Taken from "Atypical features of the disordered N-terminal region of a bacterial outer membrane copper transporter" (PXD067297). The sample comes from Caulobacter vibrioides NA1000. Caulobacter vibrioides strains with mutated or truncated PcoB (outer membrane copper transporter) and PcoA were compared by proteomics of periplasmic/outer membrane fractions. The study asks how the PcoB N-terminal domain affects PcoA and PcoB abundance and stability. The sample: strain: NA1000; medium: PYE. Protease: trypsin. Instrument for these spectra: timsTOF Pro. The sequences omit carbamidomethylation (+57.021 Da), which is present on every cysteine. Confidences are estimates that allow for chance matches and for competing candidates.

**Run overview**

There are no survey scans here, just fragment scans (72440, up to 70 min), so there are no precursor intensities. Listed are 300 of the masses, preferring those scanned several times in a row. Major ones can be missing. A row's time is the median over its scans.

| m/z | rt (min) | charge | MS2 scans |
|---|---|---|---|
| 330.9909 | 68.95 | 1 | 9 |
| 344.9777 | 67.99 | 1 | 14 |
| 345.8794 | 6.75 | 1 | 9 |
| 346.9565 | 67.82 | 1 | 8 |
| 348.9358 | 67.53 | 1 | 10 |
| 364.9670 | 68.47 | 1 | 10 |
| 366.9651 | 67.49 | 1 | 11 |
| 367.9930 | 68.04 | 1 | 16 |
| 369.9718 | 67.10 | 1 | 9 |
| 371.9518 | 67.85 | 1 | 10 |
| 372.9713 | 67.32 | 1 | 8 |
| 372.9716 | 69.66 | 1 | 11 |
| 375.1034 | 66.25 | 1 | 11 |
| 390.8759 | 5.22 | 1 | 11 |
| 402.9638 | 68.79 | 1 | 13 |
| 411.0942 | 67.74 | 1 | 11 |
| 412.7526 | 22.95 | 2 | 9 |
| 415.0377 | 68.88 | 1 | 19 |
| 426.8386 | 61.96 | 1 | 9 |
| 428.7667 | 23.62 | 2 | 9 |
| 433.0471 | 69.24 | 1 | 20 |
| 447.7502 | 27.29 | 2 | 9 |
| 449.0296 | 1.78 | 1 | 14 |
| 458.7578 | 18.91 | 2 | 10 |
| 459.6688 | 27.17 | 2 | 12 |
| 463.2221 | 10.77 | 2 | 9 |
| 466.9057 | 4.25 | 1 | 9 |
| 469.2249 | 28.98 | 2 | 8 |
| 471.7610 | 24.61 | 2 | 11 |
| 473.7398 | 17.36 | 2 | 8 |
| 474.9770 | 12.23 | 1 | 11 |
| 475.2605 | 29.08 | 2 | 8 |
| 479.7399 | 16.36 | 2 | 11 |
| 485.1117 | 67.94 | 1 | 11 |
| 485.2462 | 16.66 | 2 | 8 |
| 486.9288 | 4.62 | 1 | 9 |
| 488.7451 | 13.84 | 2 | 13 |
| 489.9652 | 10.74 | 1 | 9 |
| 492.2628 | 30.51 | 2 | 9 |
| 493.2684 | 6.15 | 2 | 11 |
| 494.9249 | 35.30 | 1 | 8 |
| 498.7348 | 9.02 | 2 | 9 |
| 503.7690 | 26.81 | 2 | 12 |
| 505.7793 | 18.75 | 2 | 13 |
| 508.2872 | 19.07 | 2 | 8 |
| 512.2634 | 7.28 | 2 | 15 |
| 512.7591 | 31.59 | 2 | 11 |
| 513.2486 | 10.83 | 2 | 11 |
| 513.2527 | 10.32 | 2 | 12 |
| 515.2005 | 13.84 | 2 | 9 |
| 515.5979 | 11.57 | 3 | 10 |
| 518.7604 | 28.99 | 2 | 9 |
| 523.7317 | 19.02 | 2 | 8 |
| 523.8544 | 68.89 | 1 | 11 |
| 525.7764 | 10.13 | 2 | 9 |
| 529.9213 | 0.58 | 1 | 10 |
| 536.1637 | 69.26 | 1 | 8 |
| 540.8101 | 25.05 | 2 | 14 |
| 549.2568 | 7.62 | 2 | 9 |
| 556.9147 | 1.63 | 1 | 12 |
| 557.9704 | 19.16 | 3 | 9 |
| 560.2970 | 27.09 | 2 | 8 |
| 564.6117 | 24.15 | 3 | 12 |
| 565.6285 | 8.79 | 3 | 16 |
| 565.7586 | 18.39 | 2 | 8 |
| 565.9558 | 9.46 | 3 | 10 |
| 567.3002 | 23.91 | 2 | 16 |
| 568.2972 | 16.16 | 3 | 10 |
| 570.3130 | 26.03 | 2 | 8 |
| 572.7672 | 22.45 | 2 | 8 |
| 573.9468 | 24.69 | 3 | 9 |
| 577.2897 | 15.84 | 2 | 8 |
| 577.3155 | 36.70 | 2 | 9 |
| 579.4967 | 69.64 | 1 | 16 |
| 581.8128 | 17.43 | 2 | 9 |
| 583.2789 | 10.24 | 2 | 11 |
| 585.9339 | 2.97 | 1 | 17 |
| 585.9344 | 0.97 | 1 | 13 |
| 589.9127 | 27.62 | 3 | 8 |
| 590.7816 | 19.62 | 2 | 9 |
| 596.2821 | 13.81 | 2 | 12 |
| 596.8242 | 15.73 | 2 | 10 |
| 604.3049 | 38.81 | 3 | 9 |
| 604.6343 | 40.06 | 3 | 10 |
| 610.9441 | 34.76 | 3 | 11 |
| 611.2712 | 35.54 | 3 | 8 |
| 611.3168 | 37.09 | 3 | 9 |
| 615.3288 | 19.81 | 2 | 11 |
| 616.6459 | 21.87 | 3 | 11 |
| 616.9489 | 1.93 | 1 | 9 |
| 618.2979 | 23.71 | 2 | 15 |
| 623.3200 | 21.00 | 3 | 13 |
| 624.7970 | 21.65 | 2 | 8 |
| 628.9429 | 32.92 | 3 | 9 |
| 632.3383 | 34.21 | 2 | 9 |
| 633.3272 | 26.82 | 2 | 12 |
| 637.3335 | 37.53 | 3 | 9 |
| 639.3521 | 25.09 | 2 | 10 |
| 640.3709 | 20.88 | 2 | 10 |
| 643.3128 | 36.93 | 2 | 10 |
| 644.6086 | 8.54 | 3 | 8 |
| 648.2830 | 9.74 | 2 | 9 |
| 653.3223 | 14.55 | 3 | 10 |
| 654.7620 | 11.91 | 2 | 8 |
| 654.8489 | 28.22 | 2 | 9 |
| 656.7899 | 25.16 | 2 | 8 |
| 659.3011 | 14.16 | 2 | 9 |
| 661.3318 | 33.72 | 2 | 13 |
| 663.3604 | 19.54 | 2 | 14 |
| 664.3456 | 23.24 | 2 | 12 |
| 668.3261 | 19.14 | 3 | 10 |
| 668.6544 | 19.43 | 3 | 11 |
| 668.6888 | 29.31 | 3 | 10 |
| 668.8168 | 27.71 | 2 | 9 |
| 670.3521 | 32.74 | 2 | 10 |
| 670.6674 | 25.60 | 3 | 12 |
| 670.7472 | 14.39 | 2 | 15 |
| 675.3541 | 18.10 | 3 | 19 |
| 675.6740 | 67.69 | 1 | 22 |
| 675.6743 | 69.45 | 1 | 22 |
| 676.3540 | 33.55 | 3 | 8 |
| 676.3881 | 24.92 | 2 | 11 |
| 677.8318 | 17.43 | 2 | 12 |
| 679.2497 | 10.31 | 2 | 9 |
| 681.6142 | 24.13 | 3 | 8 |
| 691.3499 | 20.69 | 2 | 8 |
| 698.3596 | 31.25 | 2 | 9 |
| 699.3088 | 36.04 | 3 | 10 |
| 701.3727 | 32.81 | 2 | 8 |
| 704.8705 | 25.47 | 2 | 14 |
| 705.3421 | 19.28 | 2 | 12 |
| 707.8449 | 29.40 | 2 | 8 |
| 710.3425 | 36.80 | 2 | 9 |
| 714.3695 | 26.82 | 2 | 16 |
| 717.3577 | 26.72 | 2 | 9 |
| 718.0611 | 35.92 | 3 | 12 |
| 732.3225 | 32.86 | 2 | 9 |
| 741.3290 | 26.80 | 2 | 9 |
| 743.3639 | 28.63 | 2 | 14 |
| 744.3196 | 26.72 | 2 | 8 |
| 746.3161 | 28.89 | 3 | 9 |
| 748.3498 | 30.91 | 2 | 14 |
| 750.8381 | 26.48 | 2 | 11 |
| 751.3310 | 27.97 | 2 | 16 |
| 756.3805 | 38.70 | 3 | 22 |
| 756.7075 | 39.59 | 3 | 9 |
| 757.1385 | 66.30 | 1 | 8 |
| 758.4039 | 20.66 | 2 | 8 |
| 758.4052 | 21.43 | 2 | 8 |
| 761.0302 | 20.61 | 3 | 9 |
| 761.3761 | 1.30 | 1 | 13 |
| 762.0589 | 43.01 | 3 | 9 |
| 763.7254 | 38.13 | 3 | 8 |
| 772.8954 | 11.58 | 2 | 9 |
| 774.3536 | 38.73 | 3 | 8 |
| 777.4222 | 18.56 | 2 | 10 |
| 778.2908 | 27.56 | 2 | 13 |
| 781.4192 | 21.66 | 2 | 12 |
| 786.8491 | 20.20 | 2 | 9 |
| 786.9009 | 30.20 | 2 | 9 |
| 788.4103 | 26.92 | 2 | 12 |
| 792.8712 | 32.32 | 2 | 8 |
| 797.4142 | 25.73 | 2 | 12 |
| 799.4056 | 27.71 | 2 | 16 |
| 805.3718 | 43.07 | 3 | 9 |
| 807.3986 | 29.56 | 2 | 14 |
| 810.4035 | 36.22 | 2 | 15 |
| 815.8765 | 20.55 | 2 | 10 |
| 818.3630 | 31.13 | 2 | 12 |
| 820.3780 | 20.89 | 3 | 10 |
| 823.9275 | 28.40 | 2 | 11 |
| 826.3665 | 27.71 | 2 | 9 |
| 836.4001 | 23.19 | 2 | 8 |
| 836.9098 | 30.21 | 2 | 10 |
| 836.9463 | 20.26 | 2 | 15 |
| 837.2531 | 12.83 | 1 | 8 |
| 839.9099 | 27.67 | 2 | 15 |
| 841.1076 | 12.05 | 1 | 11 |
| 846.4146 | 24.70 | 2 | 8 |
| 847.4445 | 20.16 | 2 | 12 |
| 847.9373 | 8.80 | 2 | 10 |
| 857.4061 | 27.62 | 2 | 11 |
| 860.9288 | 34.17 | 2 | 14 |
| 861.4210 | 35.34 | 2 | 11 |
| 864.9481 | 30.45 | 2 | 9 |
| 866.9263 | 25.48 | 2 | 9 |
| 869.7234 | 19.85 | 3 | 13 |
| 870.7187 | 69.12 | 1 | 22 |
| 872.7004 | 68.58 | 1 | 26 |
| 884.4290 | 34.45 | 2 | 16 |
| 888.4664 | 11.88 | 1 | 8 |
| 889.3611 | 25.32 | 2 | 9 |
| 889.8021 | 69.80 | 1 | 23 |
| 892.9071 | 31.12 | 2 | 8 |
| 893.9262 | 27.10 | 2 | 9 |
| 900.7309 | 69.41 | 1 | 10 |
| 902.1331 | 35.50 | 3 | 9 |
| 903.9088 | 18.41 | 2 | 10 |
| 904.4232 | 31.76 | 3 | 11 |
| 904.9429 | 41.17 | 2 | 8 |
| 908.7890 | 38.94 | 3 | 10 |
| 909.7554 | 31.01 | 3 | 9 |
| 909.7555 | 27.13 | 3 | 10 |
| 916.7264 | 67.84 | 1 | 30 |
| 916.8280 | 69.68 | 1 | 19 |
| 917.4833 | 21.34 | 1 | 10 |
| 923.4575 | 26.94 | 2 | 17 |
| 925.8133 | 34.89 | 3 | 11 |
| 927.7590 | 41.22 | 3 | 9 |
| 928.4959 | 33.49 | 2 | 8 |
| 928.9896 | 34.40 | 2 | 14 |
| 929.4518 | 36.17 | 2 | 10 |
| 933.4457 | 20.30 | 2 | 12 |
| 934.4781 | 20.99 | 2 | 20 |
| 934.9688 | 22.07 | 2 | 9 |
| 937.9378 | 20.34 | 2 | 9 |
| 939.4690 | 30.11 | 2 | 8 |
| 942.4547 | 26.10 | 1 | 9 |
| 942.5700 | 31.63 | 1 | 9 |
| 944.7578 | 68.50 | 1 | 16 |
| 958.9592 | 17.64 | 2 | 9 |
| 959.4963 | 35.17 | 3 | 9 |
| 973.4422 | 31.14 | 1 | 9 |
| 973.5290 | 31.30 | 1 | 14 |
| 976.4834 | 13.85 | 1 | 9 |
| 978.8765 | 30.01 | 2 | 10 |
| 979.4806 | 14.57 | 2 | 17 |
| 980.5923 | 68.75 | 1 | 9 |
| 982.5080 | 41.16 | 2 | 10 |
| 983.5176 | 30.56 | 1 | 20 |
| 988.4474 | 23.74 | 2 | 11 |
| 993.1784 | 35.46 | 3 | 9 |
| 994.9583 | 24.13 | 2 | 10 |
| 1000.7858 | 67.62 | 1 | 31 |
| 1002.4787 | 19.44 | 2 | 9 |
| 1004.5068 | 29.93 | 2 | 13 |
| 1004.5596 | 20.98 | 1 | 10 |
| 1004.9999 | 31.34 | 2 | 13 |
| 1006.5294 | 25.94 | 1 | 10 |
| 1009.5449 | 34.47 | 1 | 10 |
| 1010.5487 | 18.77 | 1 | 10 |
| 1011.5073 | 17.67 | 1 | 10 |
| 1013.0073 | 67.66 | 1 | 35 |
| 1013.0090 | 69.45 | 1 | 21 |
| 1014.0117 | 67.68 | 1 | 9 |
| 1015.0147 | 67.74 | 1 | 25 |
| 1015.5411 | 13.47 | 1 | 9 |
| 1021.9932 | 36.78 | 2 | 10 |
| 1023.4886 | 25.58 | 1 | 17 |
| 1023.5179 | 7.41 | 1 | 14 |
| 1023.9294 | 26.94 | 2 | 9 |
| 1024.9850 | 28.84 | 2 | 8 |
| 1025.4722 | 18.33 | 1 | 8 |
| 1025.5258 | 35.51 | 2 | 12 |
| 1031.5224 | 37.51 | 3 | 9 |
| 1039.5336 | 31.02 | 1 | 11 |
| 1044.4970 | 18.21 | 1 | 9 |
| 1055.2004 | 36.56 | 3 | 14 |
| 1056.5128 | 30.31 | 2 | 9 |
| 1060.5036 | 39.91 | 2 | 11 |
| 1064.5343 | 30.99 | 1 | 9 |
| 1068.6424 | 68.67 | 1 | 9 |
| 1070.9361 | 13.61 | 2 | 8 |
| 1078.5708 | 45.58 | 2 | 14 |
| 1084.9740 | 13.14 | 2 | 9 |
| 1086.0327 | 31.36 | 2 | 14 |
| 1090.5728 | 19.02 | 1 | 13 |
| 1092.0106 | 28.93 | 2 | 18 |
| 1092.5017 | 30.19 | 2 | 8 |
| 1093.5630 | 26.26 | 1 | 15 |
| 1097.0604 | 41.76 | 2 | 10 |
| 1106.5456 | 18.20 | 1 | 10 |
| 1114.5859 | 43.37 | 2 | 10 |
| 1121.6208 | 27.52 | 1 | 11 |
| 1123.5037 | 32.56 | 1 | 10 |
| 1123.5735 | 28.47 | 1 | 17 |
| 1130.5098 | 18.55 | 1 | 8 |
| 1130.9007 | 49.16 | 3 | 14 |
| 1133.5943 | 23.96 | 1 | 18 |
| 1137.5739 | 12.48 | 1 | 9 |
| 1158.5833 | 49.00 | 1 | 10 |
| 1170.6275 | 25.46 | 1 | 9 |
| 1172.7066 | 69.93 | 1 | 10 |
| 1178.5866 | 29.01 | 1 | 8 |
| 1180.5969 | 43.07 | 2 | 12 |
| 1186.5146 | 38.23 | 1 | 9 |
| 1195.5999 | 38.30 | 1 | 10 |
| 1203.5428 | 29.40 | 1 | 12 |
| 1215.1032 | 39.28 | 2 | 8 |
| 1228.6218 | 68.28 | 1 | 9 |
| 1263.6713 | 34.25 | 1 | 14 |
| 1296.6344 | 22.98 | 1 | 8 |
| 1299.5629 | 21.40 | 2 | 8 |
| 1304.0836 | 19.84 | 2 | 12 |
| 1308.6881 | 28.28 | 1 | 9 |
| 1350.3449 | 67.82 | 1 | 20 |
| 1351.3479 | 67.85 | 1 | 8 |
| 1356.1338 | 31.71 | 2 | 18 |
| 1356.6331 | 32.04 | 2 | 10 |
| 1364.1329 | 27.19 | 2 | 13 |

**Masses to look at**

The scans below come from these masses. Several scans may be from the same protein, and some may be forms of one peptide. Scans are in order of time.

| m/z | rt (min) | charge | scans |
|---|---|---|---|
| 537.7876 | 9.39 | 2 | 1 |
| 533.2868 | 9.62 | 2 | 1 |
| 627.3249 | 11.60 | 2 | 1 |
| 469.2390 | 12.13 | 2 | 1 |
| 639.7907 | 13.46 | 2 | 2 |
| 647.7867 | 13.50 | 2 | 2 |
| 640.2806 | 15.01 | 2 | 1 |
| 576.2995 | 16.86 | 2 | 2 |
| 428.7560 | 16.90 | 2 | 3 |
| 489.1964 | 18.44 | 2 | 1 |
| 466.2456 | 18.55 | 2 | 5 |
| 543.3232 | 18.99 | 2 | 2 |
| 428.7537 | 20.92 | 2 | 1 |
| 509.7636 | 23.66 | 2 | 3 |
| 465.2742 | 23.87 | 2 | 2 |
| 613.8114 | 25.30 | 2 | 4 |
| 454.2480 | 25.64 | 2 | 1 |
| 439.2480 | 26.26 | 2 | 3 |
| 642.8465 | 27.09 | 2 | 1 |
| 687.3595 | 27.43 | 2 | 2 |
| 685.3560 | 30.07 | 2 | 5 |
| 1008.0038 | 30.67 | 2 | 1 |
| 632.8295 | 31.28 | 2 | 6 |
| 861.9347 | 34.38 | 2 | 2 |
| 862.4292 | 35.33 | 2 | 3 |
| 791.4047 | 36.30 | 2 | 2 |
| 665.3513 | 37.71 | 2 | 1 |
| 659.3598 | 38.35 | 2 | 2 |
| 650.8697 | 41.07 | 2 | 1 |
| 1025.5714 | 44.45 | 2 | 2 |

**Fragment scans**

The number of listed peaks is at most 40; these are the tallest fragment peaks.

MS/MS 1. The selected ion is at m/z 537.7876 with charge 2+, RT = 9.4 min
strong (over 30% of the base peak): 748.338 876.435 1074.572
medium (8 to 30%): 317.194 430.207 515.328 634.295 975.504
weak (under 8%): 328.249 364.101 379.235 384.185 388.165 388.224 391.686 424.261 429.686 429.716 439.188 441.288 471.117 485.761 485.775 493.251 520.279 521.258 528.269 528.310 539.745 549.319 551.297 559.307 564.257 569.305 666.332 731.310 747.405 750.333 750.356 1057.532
Marked peaks: y3 (317.19) | y4 (388.22) | y6 (634.30) | y7 (748.34) | y8 (876.44) | y9 (975.50) | b4 (441.29) | y7-NH3 (731.31) | y8-H2O^2+ (429.72) | y8-NH3^2+ (430.21) | b4-NH3 (424.26) | prec (1074.57)
Possible peptides:
1) VVKNDMAAAR: 99%

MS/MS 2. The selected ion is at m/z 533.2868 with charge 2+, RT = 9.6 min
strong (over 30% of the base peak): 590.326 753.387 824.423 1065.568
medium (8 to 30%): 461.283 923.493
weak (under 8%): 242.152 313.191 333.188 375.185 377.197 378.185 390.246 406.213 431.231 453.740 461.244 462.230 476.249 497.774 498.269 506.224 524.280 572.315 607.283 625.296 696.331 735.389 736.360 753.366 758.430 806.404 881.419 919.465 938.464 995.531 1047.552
Marked peaks: y3 (390.25) | y4 (461.28) | y5 (590.33) | y6 (753.39) | y6^2+ (377.20) | y7 (824.42) | y8 (923.49) | y9^2+ (497.77) | b3 (242.15) | b4 (313.19) | b5 (476.25) | b9 (919.47) | y5-H2O (572.32) | y6-H2O (735.39) | y6-NH3 (736.36) | y7-H2O (806.40) | y8-NH3^2+ (453.74) | prec-H2O^2+ (524.28) | prec (1065.57)
Possible peptides:
1) AAVAYEASRK: 99%

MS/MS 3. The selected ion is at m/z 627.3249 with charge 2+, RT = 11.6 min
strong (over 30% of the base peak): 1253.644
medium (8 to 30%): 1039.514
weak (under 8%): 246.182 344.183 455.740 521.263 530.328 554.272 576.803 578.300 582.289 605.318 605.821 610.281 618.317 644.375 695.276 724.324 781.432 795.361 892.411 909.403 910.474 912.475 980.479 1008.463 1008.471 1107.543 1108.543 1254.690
Marked peaks: y2 (246.18) | y5 (530.33) | y6 (644.38) | y7 (781.43) | y8 (910.47) | y8^2+ (455.74) | y9 (1039.51) | y10^2+ (576.80) | b3 (344.18) | b5 (610.28) | b6 (724.32) | b7 (795.36) | b8 (909.40) | b9 (1008.47) | b10 (1107.54) | b10^2+ (554.27) | a5 (582.29) | a9 (980.48) | prec-H2O^2+ (618.32) | prec (1253.64) | b10 iso1 (1108.54)
Possible peptides:
1) TLEEHNANVVK: 99%

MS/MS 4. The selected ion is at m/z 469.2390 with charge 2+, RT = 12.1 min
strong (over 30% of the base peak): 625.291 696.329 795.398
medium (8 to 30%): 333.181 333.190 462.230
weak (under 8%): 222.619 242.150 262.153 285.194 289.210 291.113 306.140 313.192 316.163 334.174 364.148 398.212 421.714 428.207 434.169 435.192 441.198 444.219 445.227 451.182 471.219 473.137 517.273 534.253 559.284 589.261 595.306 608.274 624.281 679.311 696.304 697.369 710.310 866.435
Relative to scan 2, the neutral mass is about 128.10 Da lighter. The peaks in common include that scan's b3. Shifted by that mass: scan 2's y3 to 262.15 (y2 here), y4 to 333.19 (y3 here), y5 to 462.23 (y4 here), y6 to 625.29 (y5 here), y7 to 696.33 (y6 here).
Marked peaks: y2 (262.15) | y3 (333.19) | y4 (462.23) | y5 (625.29) | y6 (696.33) | y7 (795.40) | y8 (866.44) | b3 (242.15) | y3-NH3 (316.16) | y4-H2O (444.22) | y6-NH3 (679.31) | VAY internal (334.17) | AYE internal (364.15) | YEAS internal (451.18)
Possible peptides:
1) AAVAYEASR: 99%

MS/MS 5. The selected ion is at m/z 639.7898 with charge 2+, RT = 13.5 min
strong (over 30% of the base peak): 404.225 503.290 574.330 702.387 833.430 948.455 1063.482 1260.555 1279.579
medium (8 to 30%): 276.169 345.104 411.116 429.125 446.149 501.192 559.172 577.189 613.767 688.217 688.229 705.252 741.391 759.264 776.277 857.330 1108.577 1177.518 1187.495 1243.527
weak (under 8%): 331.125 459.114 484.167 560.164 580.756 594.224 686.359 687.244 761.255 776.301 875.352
Marked peaks: y2 (276.17) | y3 (404.23) | y4 (503.29) | y5 (574.33) | y6 (702.39) | y7 (833.43) | y8 (948.46) | y9 (1063.48) | y10 (1177.52) | b3 (331.13) | b4 (446.15) | b5 (577.19) | b6 (705.25) | b7 (776.28) | b8 (875.35) | y10-NH3^2+ (580.76) | b4-NH3 (429.13) | b5-H2O (559.17) | b5-NH3 (560.16) | b6-H2O (687.24) | b6-NH3 (688.23) | b7-NH3 (759.26) | b8-H2O (857.33) | NDD internal (345.10)
Possible peptides:
1) TNDDMQAVQTR: 99%

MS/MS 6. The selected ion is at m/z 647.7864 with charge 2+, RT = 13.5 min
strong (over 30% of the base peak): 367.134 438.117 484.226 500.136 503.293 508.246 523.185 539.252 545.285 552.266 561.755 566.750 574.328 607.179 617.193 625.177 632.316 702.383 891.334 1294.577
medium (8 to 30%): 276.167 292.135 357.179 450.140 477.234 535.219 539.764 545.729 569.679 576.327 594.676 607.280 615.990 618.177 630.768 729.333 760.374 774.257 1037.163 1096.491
Compared with scan 5, this peptide measures about 15.99 Da heavier. Shared peaks include that scan's y2, y4, y5 and y6. Shifted by that mass: scan 5's b8 to 891.33.
Marked peaks: y2 (276.17) | y4 (503.29) | y5 (574.33) | y6 (702.38) | b8 (891.33) | b7-H2O (774.26)
Possible peptides:
1) TNDDM(+15.99)QAVQTR: 99%

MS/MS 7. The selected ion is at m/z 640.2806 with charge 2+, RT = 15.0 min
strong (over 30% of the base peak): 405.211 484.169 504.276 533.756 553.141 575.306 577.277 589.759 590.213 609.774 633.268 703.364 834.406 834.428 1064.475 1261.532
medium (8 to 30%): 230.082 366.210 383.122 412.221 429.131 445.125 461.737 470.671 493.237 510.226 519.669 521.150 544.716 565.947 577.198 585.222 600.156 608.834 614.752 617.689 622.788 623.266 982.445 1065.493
Against scan 5, the neutral mass is about 0.98 Da heavier. Shared peaks include that scan's b5. Moved by the same mass: that scan's y3 to 405.21, y4 to 504.28, y5 to 575.31, y6 to 703.36, y7 to 834.41.
Marked peaks: y3 (405.21) | y4 (504.28) | y5 (575.31) | y6 (703.36) | y7 (834.41) | y9 (1064.48) | y10^2+ (589.76) | b5 (577.20) | b4-NH3 (429.13)
Possible peptides:
1) TNDDMQAVQ(+0.98)TR: 98%

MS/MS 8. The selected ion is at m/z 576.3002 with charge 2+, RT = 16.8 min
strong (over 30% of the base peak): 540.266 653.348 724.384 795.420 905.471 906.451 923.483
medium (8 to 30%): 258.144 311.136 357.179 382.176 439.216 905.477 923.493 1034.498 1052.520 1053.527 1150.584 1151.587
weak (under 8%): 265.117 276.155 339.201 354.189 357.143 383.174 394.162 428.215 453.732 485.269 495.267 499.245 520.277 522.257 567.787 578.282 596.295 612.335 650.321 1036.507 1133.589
Marked peaks: y2 (276.16) | y3 (439.22) | y4 (540.27) | y5 (653.35) | y6 (724.38) | y7 (795.42) | y8 (923.48) | y9 (1052.52) | b3 (357.18) | b4 (428.22) | b5 (499.25) | b6 (612.34) | y2-H2O (258.14) | y4-H2O (522.26) | y6-NH3^2+ (354.19) | y8-H2O (905.47) | y8-NH3 (906.45) | y8-NH3^2+ (453.73) | y9-H2O (1034.50) | prec-NH3^2+ (567.79) | prec (1151.59) | TY internal (265.12) | TYE internal (394.16) | y9 iso1 (1053.53)
Possible peptides:
1) VEQAAITYEK: 99%

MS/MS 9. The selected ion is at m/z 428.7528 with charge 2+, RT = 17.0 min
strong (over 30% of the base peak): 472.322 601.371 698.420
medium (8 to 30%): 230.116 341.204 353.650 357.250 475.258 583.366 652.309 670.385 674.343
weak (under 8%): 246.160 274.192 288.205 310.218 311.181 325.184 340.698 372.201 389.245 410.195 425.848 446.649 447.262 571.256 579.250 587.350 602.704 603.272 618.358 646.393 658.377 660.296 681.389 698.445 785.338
Marked peaks: y2 (274.19) | y4 (472.32) | y5 (601.37) | y6 (698.42) | y5-H2O (583.37) | y6-NH3 (681.39) | y6-NH3^2+ (341.20)
Possible peptides:
1) SAPEVVVR: 30%

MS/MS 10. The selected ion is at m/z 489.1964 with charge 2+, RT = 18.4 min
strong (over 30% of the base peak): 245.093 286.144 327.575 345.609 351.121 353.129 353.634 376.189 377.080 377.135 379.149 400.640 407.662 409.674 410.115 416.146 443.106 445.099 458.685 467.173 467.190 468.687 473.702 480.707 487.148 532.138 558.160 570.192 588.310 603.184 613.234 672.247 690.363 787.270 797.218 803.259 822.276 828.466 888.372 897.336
Marked peaks: no ion series assigned
Possible peptides: none found

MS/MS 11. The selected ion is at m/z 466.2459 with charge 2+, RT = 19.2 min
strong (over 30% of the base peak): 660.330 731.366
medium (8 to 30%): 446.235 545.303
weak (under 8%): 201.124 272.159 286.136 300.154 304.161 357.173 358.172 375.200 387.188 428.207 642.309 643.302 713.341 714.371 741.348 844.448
Marked peaks: y2 (304.16) | y3 (375.20) | y4 (446.24) | y5 (545.30) | y6 (660.33) | y7 (731.37) | y8 (844.45) | b2 (201.12) | b3 (272.16) | b4 (387.19) | y3-NH3 (358.17) | y6-H2O (642.31) | y6-NH3 (643.30) | LAD internal (300.15) | ADVA internal (357.17)
Possible peptides:
1) SLADVAAER: 99%

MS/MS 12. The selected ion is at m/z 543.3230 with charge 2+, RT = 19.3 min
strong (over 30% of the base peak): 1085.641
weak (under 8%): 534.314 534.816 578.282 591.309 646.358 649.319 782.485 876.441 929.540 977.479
Marked peaks: y6 (646.36) | y9 (929.54) | b8 (782.49) | prec-H2O^2+ (534.31) | prec-NH3^2+ (534.82) | prec (1085.64)
Possible peptides:
1) RVALLTAGER: 90%

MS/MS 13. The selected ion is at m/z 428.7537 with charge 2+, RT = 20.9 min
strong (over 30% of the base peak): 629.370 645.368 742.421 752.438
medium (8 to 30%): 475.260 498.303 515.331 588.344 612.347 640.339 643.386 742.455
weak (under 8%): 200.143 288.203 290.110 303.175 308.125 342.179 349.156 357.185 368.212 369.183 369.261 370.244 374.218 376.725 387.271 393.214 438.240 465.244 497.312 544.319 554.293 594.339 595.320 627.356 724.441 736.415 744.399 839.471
Marked peaks: y2 (288.20) | y3 (387.27) | y4 (515.33) | y5 (629.37) | y6 (742.46) | b3 (342.18) | y3-H2O (369.26) | y3-NH3 (370.24) | y4-NH3 (498.30) | y5-NH3 (612.35) | a2 (200.14)
Possible peptides:
1) NLNQVLR: 99%

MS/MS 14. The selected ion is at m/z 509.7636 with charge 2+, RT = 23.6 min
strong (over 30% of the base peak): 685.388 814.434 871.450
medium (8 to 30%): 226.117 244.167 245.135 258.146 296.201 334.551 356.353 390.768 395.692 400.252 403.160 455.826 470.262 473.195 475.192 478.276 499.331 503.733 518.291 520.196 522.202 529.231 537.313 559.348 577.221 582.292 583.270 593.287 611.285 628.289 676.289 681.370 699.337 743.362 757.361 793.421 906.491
Marked peaks: y2 (244.17) | y4 (400.25) | y5 (499.33) | y7 (685.39) | y8 (814.43) | y9 (871.45) | b5 (520.20) | b7 (676.29) | b8-H2O (757.36)
Possible peptides:
1) FGQ(+0.98)ADVGVPK: 99%

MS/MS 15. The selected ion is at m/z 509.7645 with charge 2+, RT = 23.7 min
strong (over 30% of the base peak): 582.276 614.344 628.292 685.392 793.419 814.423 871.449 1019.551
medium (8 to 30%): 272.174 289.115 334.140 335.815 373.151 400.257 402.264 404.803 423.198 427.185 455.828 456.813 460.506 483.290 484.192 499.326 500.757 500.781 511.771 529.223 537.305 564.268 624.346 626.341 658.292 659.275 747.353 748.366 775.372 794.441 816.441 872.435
Same precursor as scan 14 and at about the same time. Shared peaks include scan 14's y4, y5, y7, y8 and y9.
Marked peaks: y4 (400.26) | y5 (499.33) | y6 (614.34) | y7 (685.39) | y8 (814.42) | y9 (871.45) | b3 (334.14) | b8 (775.37) | b7-H2O (658.29) | b7-NH3 (659.28) | prec-H2O^2+ (500.76)
Possible peptides:
1) FGQ(+0.98)ADVGVPK: 99%

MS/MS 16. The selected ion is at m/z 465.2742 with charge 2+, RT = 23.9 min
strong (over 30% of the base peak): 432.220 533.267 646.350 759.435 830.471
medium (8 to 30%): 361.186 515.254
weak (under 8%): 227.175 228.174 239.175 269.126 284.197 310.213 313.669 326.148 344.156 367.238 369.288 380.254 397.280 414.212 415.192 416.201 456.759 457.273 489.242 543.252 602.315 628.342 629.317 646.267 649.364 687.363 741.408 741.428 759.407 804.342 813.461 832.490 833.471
Marked peaks: y3 (361.19) | y4 (432.22) | y5 (533.27) | y6 (646.35) | y7 (759.44) | y8 (830.47) | b3 (284.20) | b4 (397.28) | y3-NH3 (344.16) | y4-H2O (414.21) | y4-NH3 (415.19) | y5-H2O (515.25) | y6-H2O (628.34) | y7-H2O (741.43) | a4 (369.29) | prec-NH3^2+ (456.76) | LL internal (227.18)
Possible peptides:
1) VALLTAGER: 99%

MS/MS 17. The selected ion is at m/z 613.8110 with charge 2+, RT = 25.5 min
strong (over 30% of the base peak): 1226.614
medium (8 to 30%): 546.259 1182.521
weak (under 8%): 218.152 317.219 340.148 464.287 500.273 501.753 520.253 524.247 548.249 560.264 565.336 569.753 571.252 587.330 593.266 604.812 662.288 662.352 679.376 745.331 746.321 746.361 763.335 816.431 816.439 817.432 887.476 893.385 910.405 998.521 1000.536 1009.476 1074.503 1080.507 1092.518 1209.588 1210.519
Marked peaks: y2 (218.15) | y3 (317.22) | y4 (464.29) | y5 (565.34) | y6 (679.38) | y7 (816.44) | y8 (887.48) | y9^2+ (501.75) | b3 (340.15) | b5 (548.25) | b6 (662.29) | b7 (763.34) | b8 (910.41) | b9 (1009.48) | b10 (1080.51) | y6-NH3 (662.35) | b7-H2O (745.33) | b7-NH3 (746.32) | b8-NH3 (893.39) | a5 (520.25) | prec-H2O^2+ (604.81) | prec (1226.61)
Possible peptides:
1) (-17.03)-QIDAHNTFVAK: 99%

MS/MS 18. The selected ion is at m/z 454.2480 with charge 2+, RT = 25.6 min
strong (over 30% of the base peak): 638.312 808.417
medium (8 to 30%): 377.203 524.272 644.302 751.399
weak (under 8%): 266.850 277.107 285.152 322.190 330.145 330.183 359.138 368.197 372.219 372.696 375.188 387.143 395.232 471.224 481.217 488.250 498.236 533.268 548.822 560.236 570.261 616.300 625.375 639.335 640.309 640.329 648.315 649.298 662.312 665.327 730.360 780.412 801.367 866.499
Marked peaks: y3 (377.20) | y4 (524.27) | y5 (638.31) | y6 (751.40) | y7 (808.42)
Possible peptides:
1) VGLNFTEK: 99%

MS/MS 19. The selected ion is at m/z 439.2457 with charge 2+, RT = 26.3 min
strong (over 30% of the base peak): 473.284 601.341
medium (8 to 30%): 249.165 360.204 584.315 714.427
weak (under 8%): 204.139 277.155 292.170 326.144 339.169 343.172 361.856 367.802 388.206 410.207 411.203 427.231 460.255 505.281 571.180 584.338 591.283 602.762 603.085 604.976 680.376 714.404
Marked peaks: y4 (473.28) | y5 (601.34) | b2 (277.16) | y5-NH3 (584.32) | QQVA internal (427.23)
Possible peptides:
1) LYQQVAR: 60%

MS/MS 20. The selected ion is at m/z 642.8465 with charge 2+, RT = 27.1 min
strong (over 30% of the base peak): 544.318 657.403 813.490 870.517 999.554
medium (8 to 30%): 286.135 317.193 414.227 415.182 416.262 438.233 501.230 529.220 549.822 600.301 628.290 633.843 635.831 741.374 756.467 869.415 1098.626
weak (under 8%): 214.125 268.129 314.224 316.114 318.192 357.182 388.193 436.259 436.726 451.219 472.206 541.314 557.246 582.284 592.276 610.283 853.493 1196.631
Marked peaks: y3 (317.19) | y4 (416.26) | y5 (544.32) | y6 (657.40) | y7 (756.47) | y8 (813.49) | y9 (870.52) | y10 (999.55) | y11 (1098.63) | y11^2+ (549.82) | b3 (286.14) | b4 (415.18) | b5 (472.21) | b6 (529.22) | b7 (628.29) | b8 (741.37) | y9-NH3 (853.49) | y12-NH3 (1196.63) | b3-H2O (268.13) | b7-H2O (610.28) | a6 (501.23) | a7 (600.30) | prec-H2O^2+ (633.84)
Possible peptides:
1) ADVEGGVIQVAAR: 99%

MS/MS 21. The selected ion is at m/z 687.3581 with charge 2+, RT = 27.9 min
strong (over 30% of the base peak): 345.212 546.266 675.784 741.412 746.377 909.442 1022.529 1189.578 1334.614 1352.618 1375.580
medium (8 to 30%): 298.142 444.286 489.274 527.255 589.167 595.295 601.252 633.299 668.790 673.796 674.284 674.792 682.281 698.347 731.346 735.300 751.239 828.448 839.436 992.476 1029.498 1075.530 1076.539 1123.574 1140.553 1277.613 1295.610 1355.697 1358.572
Marked peaks: y3 (345.21) | y4 (444.29) | y7 (741.41) | y8 (828.45) | y10 (1075.53) | y12 (1189.58) | y12^2+ (595.30) | b6 (546.27) | b7 (633.30) | b11 (1029.50) | PEA internal (298.14)
Possible peptides:
1) ALGGGW(+3.99)SPEAVPTK: 40%

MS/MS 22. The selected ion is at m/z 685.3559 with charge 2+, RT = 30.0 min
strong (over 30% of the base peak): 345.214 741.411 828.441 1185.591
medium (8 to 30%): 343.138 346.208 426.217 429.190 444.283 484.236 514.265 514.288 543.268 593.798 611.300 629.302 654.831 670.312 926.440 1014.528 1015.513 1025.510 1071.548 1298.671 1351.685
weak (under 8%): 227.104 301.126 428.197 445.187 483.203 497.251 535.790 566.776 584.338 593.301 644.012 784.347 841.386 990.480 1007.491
Marked peaks: y3 (345.21) | y4 (444.28) | y7 (741.41) | y8 (828.44) | y9 (1014.53) | y10 (1071.55) | y12 (1185.59) | y12^2+ (593.30) | y13 (1298.67) | b7 (629.30) | b10 (926.44) | b11 (1025.51) | b7-H2O (611.30) | b11-H2O (1007.49) | PE internal (227.10) | GWSP internal (428.20)
Possible peptides:
1) ALGGGWSPEAVPTK: 99%

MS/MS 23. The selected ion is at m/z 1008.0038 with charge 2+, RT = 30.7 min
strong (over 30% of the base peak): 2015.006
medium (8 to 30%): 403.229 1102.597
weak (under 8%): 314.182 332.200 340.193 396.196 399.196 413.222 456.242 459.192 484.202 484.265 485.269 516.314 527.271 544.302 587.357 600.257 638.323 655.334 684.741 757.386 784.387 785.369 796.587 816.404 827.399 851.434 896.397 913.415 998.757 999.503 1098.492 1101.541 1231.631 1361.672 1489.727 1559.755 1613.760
Marked peaks: y4 (403.23) | y5 (516.31) | y6 (587.36) | y11 (1102.60) | y12 (1231.63) | y15 (1559.76) | y17^2+ (851.43) | b5 (456.24) | b7 (655.33) | b8 (784.39) | b9 (913.42) | y3-H2O (314.18) | y16-NH3 (1613.76) | b7-NH3 (638.32) | b9-NH3 (896.40) | prec-NH3^2+ (999.50) | prec (2015.01) | QEEP internal (484.20)
Possible peptides:
1) LEAAAAQEEPSPYAAIAQGK: 90%

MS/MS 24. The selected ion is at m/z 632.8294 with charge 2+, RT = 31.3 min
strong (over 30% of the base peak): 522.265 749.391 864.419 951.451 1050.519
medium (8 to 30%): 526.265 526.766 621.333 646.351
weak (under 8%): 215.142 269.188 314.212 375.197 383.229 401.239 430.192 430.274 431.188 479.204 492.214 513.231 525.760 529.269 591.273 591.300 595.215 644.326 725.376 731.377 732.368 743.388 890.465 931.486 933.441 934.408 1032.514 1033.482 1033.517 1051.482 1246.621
Marked peaks: y3 (375.20) | y4 (522.27) | y5 (621.33) | y6 (749.39) | y7 (864.42) | y8 (951.45) | y9 (1050.52) | y9^2+ (525.76) | b2 (215.14) | b4 (401.24) | b6 (644.33) | b7 (743.39) | b8 (890.47) | y6-H2O (731.38) | y6-NH3 (732.37) | y8-H2O (933.44) | y9-H2O (1032.51) | y9-NH3 (1033.48) | b4-H2O (383.23) | b7-H2O (725.38) | VSDQ internal (430.19)
Possible peptides:
1) TLVSDQVFEAR: 99%

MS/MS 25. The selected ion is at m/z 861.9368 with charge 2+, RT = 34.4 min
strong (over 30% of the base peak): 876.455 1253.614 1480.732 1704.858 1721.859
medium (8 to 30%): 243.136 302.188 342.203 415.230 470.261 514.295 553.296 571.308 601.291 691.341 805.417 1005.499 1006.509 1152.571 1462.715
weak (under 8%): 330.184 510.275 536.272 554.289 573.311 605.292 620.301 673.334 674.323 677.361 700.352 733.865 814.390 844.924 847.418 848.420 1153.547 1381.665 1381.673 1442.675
Marked peaks: y4 (415.23) | y5 (514.30) | y6 (677.36) | y7 (805.42) | y8 (876.46) | y9 (1005.50) | y10 (1152.57) | y11 (1253.61) | y12 (1381.67) | y12^2+ (691.34) | y13 (1480.73) | b2 (243.14) | b3 (342.20) | b4 (470.26) | b5 (571.31) | b7 (847.42) | b5-H2O (553.30)
Possible peptides:
1) LEVQTFEAQYVNGPK: 99%

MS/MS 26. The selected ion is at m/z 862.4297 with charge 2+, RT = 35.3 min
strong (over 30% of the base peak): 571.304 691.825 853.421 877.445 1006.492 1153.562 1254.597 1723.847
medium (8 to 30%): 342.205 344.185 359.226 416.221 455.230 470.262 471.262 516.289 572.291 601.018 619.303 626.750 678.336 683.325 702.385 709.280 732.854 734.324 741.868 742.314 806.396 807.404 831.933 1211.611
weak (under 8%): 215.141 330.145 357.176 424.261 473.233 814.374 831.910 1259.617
Compared with scan 25, this peptide measures about 0.99 Da heavier. Recurring here: that scan's b3, b4 and b5. Shifted by that mass: that scan's y4 to 416.22, y6 to 678.34, y7 to 806.40, y8 to 877.45, y9 to 1006.49.
Marked peaks: y4 (416.22) | y6 (678.34) | y7 (806.40) | y8 (877.45) | y9 (1006.49) | y10 (1153.56) | y11 (1254.60) | y12^2+ (691.83) | b3 (342.21) | b4 (470.26) | b5 (571.30) | y12-NH3^2+ (683.33) | y13-NH3^2+ (732.85) | a2 (215.14) | prec-H2O^2+ (853.42) | prec (1723.85) | EVQ internal (357.18)
Possible peptides:
1) LEVQTFEAQYVN(+0.98)GPK: 90%

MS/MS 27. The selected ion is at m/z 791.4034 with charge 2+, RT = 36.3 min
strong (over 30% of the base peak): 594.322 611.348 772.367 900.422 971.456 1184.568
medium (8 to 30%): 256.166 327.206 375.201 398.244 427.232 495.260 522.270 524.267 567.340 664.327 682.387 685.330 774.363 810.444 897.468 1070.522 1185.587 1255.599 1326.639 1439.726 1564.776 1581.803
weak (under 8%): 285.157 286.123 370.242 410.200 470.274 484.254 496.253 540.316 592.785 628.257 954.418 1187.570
Marked peaks: y3 (375.20) | y4 (522.27) | y5 (685.33) | y6 (772.37) | y7 (900.42) | y8 (971.46) | y9 (1070.52) | y10 (1184.57) | y10^2+ (592.79) | y11 (1255.60) | y12 (1326.64) | y13 (1439.73) | b3 (256.17) | b4 (327.21) | b5 (398.24) | b7 (611.35) | b8 (682.39) | b9 (810.44) | b10 (897.47) | y8-NH3 (954.42) | b6-NH3 (495.26) | b7-NH3 (594.32) | a5 (370.24) | prec (1581.80) | ANV internal (285.16)
Possible peptides:
1) AALAANVAQSYFEAR: 99%

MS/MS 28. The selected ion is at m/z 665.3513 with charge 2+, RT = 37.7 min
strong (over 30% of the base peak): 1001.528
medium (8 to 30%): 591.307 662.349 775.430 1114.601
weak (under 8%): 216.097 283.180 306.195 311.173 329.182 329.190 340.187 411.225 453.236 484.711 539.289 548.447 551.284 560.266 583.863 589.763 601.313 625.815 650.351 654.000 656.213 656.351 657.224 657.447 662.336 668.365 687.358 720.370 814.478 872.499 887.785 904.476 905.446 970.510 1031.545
Marked peaks: y5 (591.31) | y6 (662.35) | y7 (775.43) | y8 (904.48) | y9 (1001.53) | y10 (1114.60) | y11^2+ (601.31) | b3 (216.10) | b4 (329.18) | b7 (668.37) | b4-H2O (311.17) | b7-H2O (650.35) | prec-H2O^2+ (656.35) | LPE internal (340.19) | PEIA internal (411.23)
Possible peptides:
1) GASLPEIASSLER: 99%

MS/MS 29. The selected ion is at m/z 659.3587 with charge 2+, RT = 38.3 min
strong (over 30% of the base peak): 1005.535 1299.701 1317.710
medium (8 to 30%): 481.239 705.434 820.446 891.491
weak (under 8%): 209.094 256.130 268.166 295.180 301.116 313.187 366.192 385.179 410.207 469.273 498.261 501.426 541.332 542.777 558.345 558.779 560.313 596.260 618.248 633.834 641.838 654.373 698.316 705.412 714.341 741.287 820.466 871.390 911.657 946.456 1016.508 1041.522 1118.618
Marked peaks: y6 (705.43) | y8 (891.49) | y9 (1005.54) | y10 (1118.62) | b3 (313.19) | b5 (498.26) | y5-NH3 (541.33) | b3-H2O (295.18) | b4-NH3 (410.21) | b5-NH3 (481.24) | b6-NH3 (596.26) | b8-NH3 (871.39) | prec (1317.71) | NAD internal (301.12)
Possible peptides:
1) QALNADFQGLIK: 90%

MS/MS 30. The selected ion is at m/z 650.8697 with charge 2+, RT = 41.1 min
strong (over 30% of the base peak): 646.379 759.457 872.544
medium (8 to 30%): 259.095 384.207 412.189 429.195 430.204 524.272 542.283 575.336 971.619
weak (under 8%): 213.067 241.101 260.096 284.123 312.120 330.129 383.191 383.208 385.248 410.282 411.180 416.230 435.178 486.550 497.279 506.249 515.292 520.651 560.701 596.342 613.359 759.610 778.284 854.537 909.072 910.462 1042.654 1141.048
Marked peaks: y5 (575.34) | y6 (646.38) | y7 (759.46) | y8 (872.54) | y9 (971.62) | y10 (1042.65) | b2 (259.10) | b3 (330.13) | b4 (429.20) | b5 (542.28) | y8-H2O (854.54) | b3-H2O (312.12) | b4-H2O (411.18) | b5-H2O (524.27) | ILAS internal (385.25)
Possible peptides:
1) EEAVILASIVEK: 99%

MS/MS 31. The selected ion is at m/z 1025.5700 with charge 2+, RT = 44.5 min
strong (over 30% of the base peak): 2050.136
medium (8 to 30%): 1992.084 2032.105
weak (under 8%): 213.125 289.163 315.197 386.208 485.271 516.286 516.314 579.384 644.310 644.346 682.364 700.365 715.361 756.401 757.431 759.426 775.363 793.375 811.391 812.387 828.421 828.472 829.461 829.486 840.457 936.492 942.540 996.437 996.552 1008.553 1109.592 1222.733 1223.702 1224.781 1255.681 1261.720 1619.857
Marked peaks: y2 (289.16) | y4 (516.29) | y5 (644.35) | y6 (757.43) | y7 (828.47) | y11 (1222.73) | y15^2+ (840.46) | b5 (485.27) | b7 (700.37) | b8 (828.42) | b11 (1109.59) | b7-H2O (682.36) | b8-NH3 (811.39) | prec (2050.14) | b8-NH3 iso1 (812.39)
Possible peptides:
1) ALSVNTNQPALIALQNLNR: 99%

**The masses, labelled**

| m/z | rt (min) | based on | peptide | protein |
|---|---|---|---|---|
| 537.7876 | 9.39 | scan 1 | VVKNDMAAAR | Outer membrane protein oprM (A0A0H3CB93) |
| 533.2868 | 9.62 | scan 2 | AAVAYEASRK | Outer membrane protein oprM (A0A0H3CB93) |
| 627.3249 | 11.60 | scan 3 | TLEEHNANVVK | mltG |
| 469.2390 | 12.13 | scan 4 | AAVAYEASR | Outer membrane protein oprM (A0A0H3CB93) |
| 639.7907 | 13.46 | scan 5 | TNDDMQAVQTR | fljJ |
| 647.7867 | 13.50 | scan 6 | TNDDM(+15.99)QAVQTR | fljJ |
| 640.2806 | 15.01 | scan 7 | TNDDMQAVQ(+0.98)TR | fljJ |
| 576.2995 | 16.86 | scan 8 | VEQAAITYEK | Outer membrane protein oprM (A0A0H3CB93) |
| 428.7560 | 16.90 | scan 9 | SAPEVVVR (only a guess) | Membrane lipoprotein (A0A0H3CAD4), if the peptide is right |
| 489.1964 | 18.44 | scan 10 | unknown | - |
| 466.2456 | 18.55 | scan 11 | SLADVAAER | Outer membrane protein oprM (A0A0H3CB93) |
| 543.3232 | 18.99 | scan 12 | RVALLTAGER | Outer membrane protein oprM (A0A0H3CB93) |
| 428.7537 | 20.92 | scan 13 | NLNQVLR | fljJ |
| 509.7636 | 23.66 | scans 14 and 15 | FGQ(+0.98)ADVGVPK | Membrane lipoprotein (A0A0H3CAD4) |
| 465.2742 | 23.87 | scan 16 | VALLTAGER | Outer membrane protein oprM (A0A0H3CB93) |
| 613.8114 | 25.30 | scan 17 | (-17.03)-QIDAHNTFVAK | fljJ |
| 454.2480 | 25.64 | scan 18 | VGLNFTEK | 2-dehydro-3-deoxygluconokinase (A0A0H3C7R2) |
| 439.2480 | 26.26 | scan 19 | LYQQVAR (uncertain) | FadR family transcriptional regulator (A0A290MRS6), if the peptide is right |
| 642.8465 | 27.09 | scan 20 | ADVEGGVIQVAAR | Multidrug resistance efflux pump (A0A0H3CA08) |
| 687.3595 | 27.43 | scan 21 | ALGGGW(+3.99)SPEAVPTK (only a guess) | Outer membrane protein oprM (A0A0H3CB93), if the peptide is right |
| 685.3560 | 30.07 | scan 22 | ALGGGWSPEAVPTK | Outer membrane protein oprM (A0A0H3CB93) |
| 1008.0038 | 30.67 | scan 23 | LEAAAAQEEPSPYAAIAQGK | Multidrug resistance efflux pump (A0A0H3CA08) |
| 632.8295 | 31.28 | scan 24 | TLVSDQVFEAR | Membrane lipoprotein (A0A0H3CAD4) |
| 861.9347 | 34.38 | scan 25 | LEVQTFEAQYVNGPK | Membrane lipoprotein (A0A0H3CAD4) |
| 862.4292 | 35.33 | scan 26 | LEVQTFEAQYVN(+0.98)GPK | Membrane lipoprotein (A0A0H3CAD4) |
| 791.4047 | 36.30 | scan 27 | AALAANVAQSYFEAR | Outer membrane protein oprM (A0A0H3CB93) |
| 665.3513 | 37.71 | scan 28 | GASLPEIASSLER | mltG |
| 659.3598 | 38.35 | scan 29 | QALNADFQGLIK | fljJ |
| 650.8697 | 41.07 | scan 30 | EEAVILASIVEK | mltG |
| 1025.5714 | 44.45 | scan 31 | ALSVNTNQPALIALQNLNR | fljJ |

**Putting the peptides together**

- Scans 1, 2, 4, 8, 11, 12, 16, 22 and 27: 9 peptides of Outer membrane protein oprM (CCNA_03299, A0A0H3CB93). These scans cover residues 173-182, 190-204, 222-230, 392-401, 423-432, 434-443 and 486-499 of its 503 residues. Scan 21 may belong here too.
- Scans 3, 28 and 30: 3 peptides of Endolytic murein transglycosylase (mltG, A0A0H3C7B6). These scans cover residues 74-86, 217-228 and 332-342 of its 366 residues.
- Scans 5, 6, 7, 13, 17, 29 and 31: 5 peptides of Flagellin FljJ (fljJ, P02969). These scans cover residues 2-31, 108-126 and 211-221 of its 276 residues.
- Scans 14, 15, 24, 25 and 26: 3 peptides of Membrane lipoprotein (CCNA_02406, A0A0H3CAD4). These scans cover residues 43-52, 133-147 and 167-177 of its 216 residues. Scan 9 may belong here too.
- Scans 20 and 23: 2 peptides of Multidrug resistance efflux pump (CCNA_02174, A0A0H3CA08). These scans cover residues 38-70 of its 334 residues.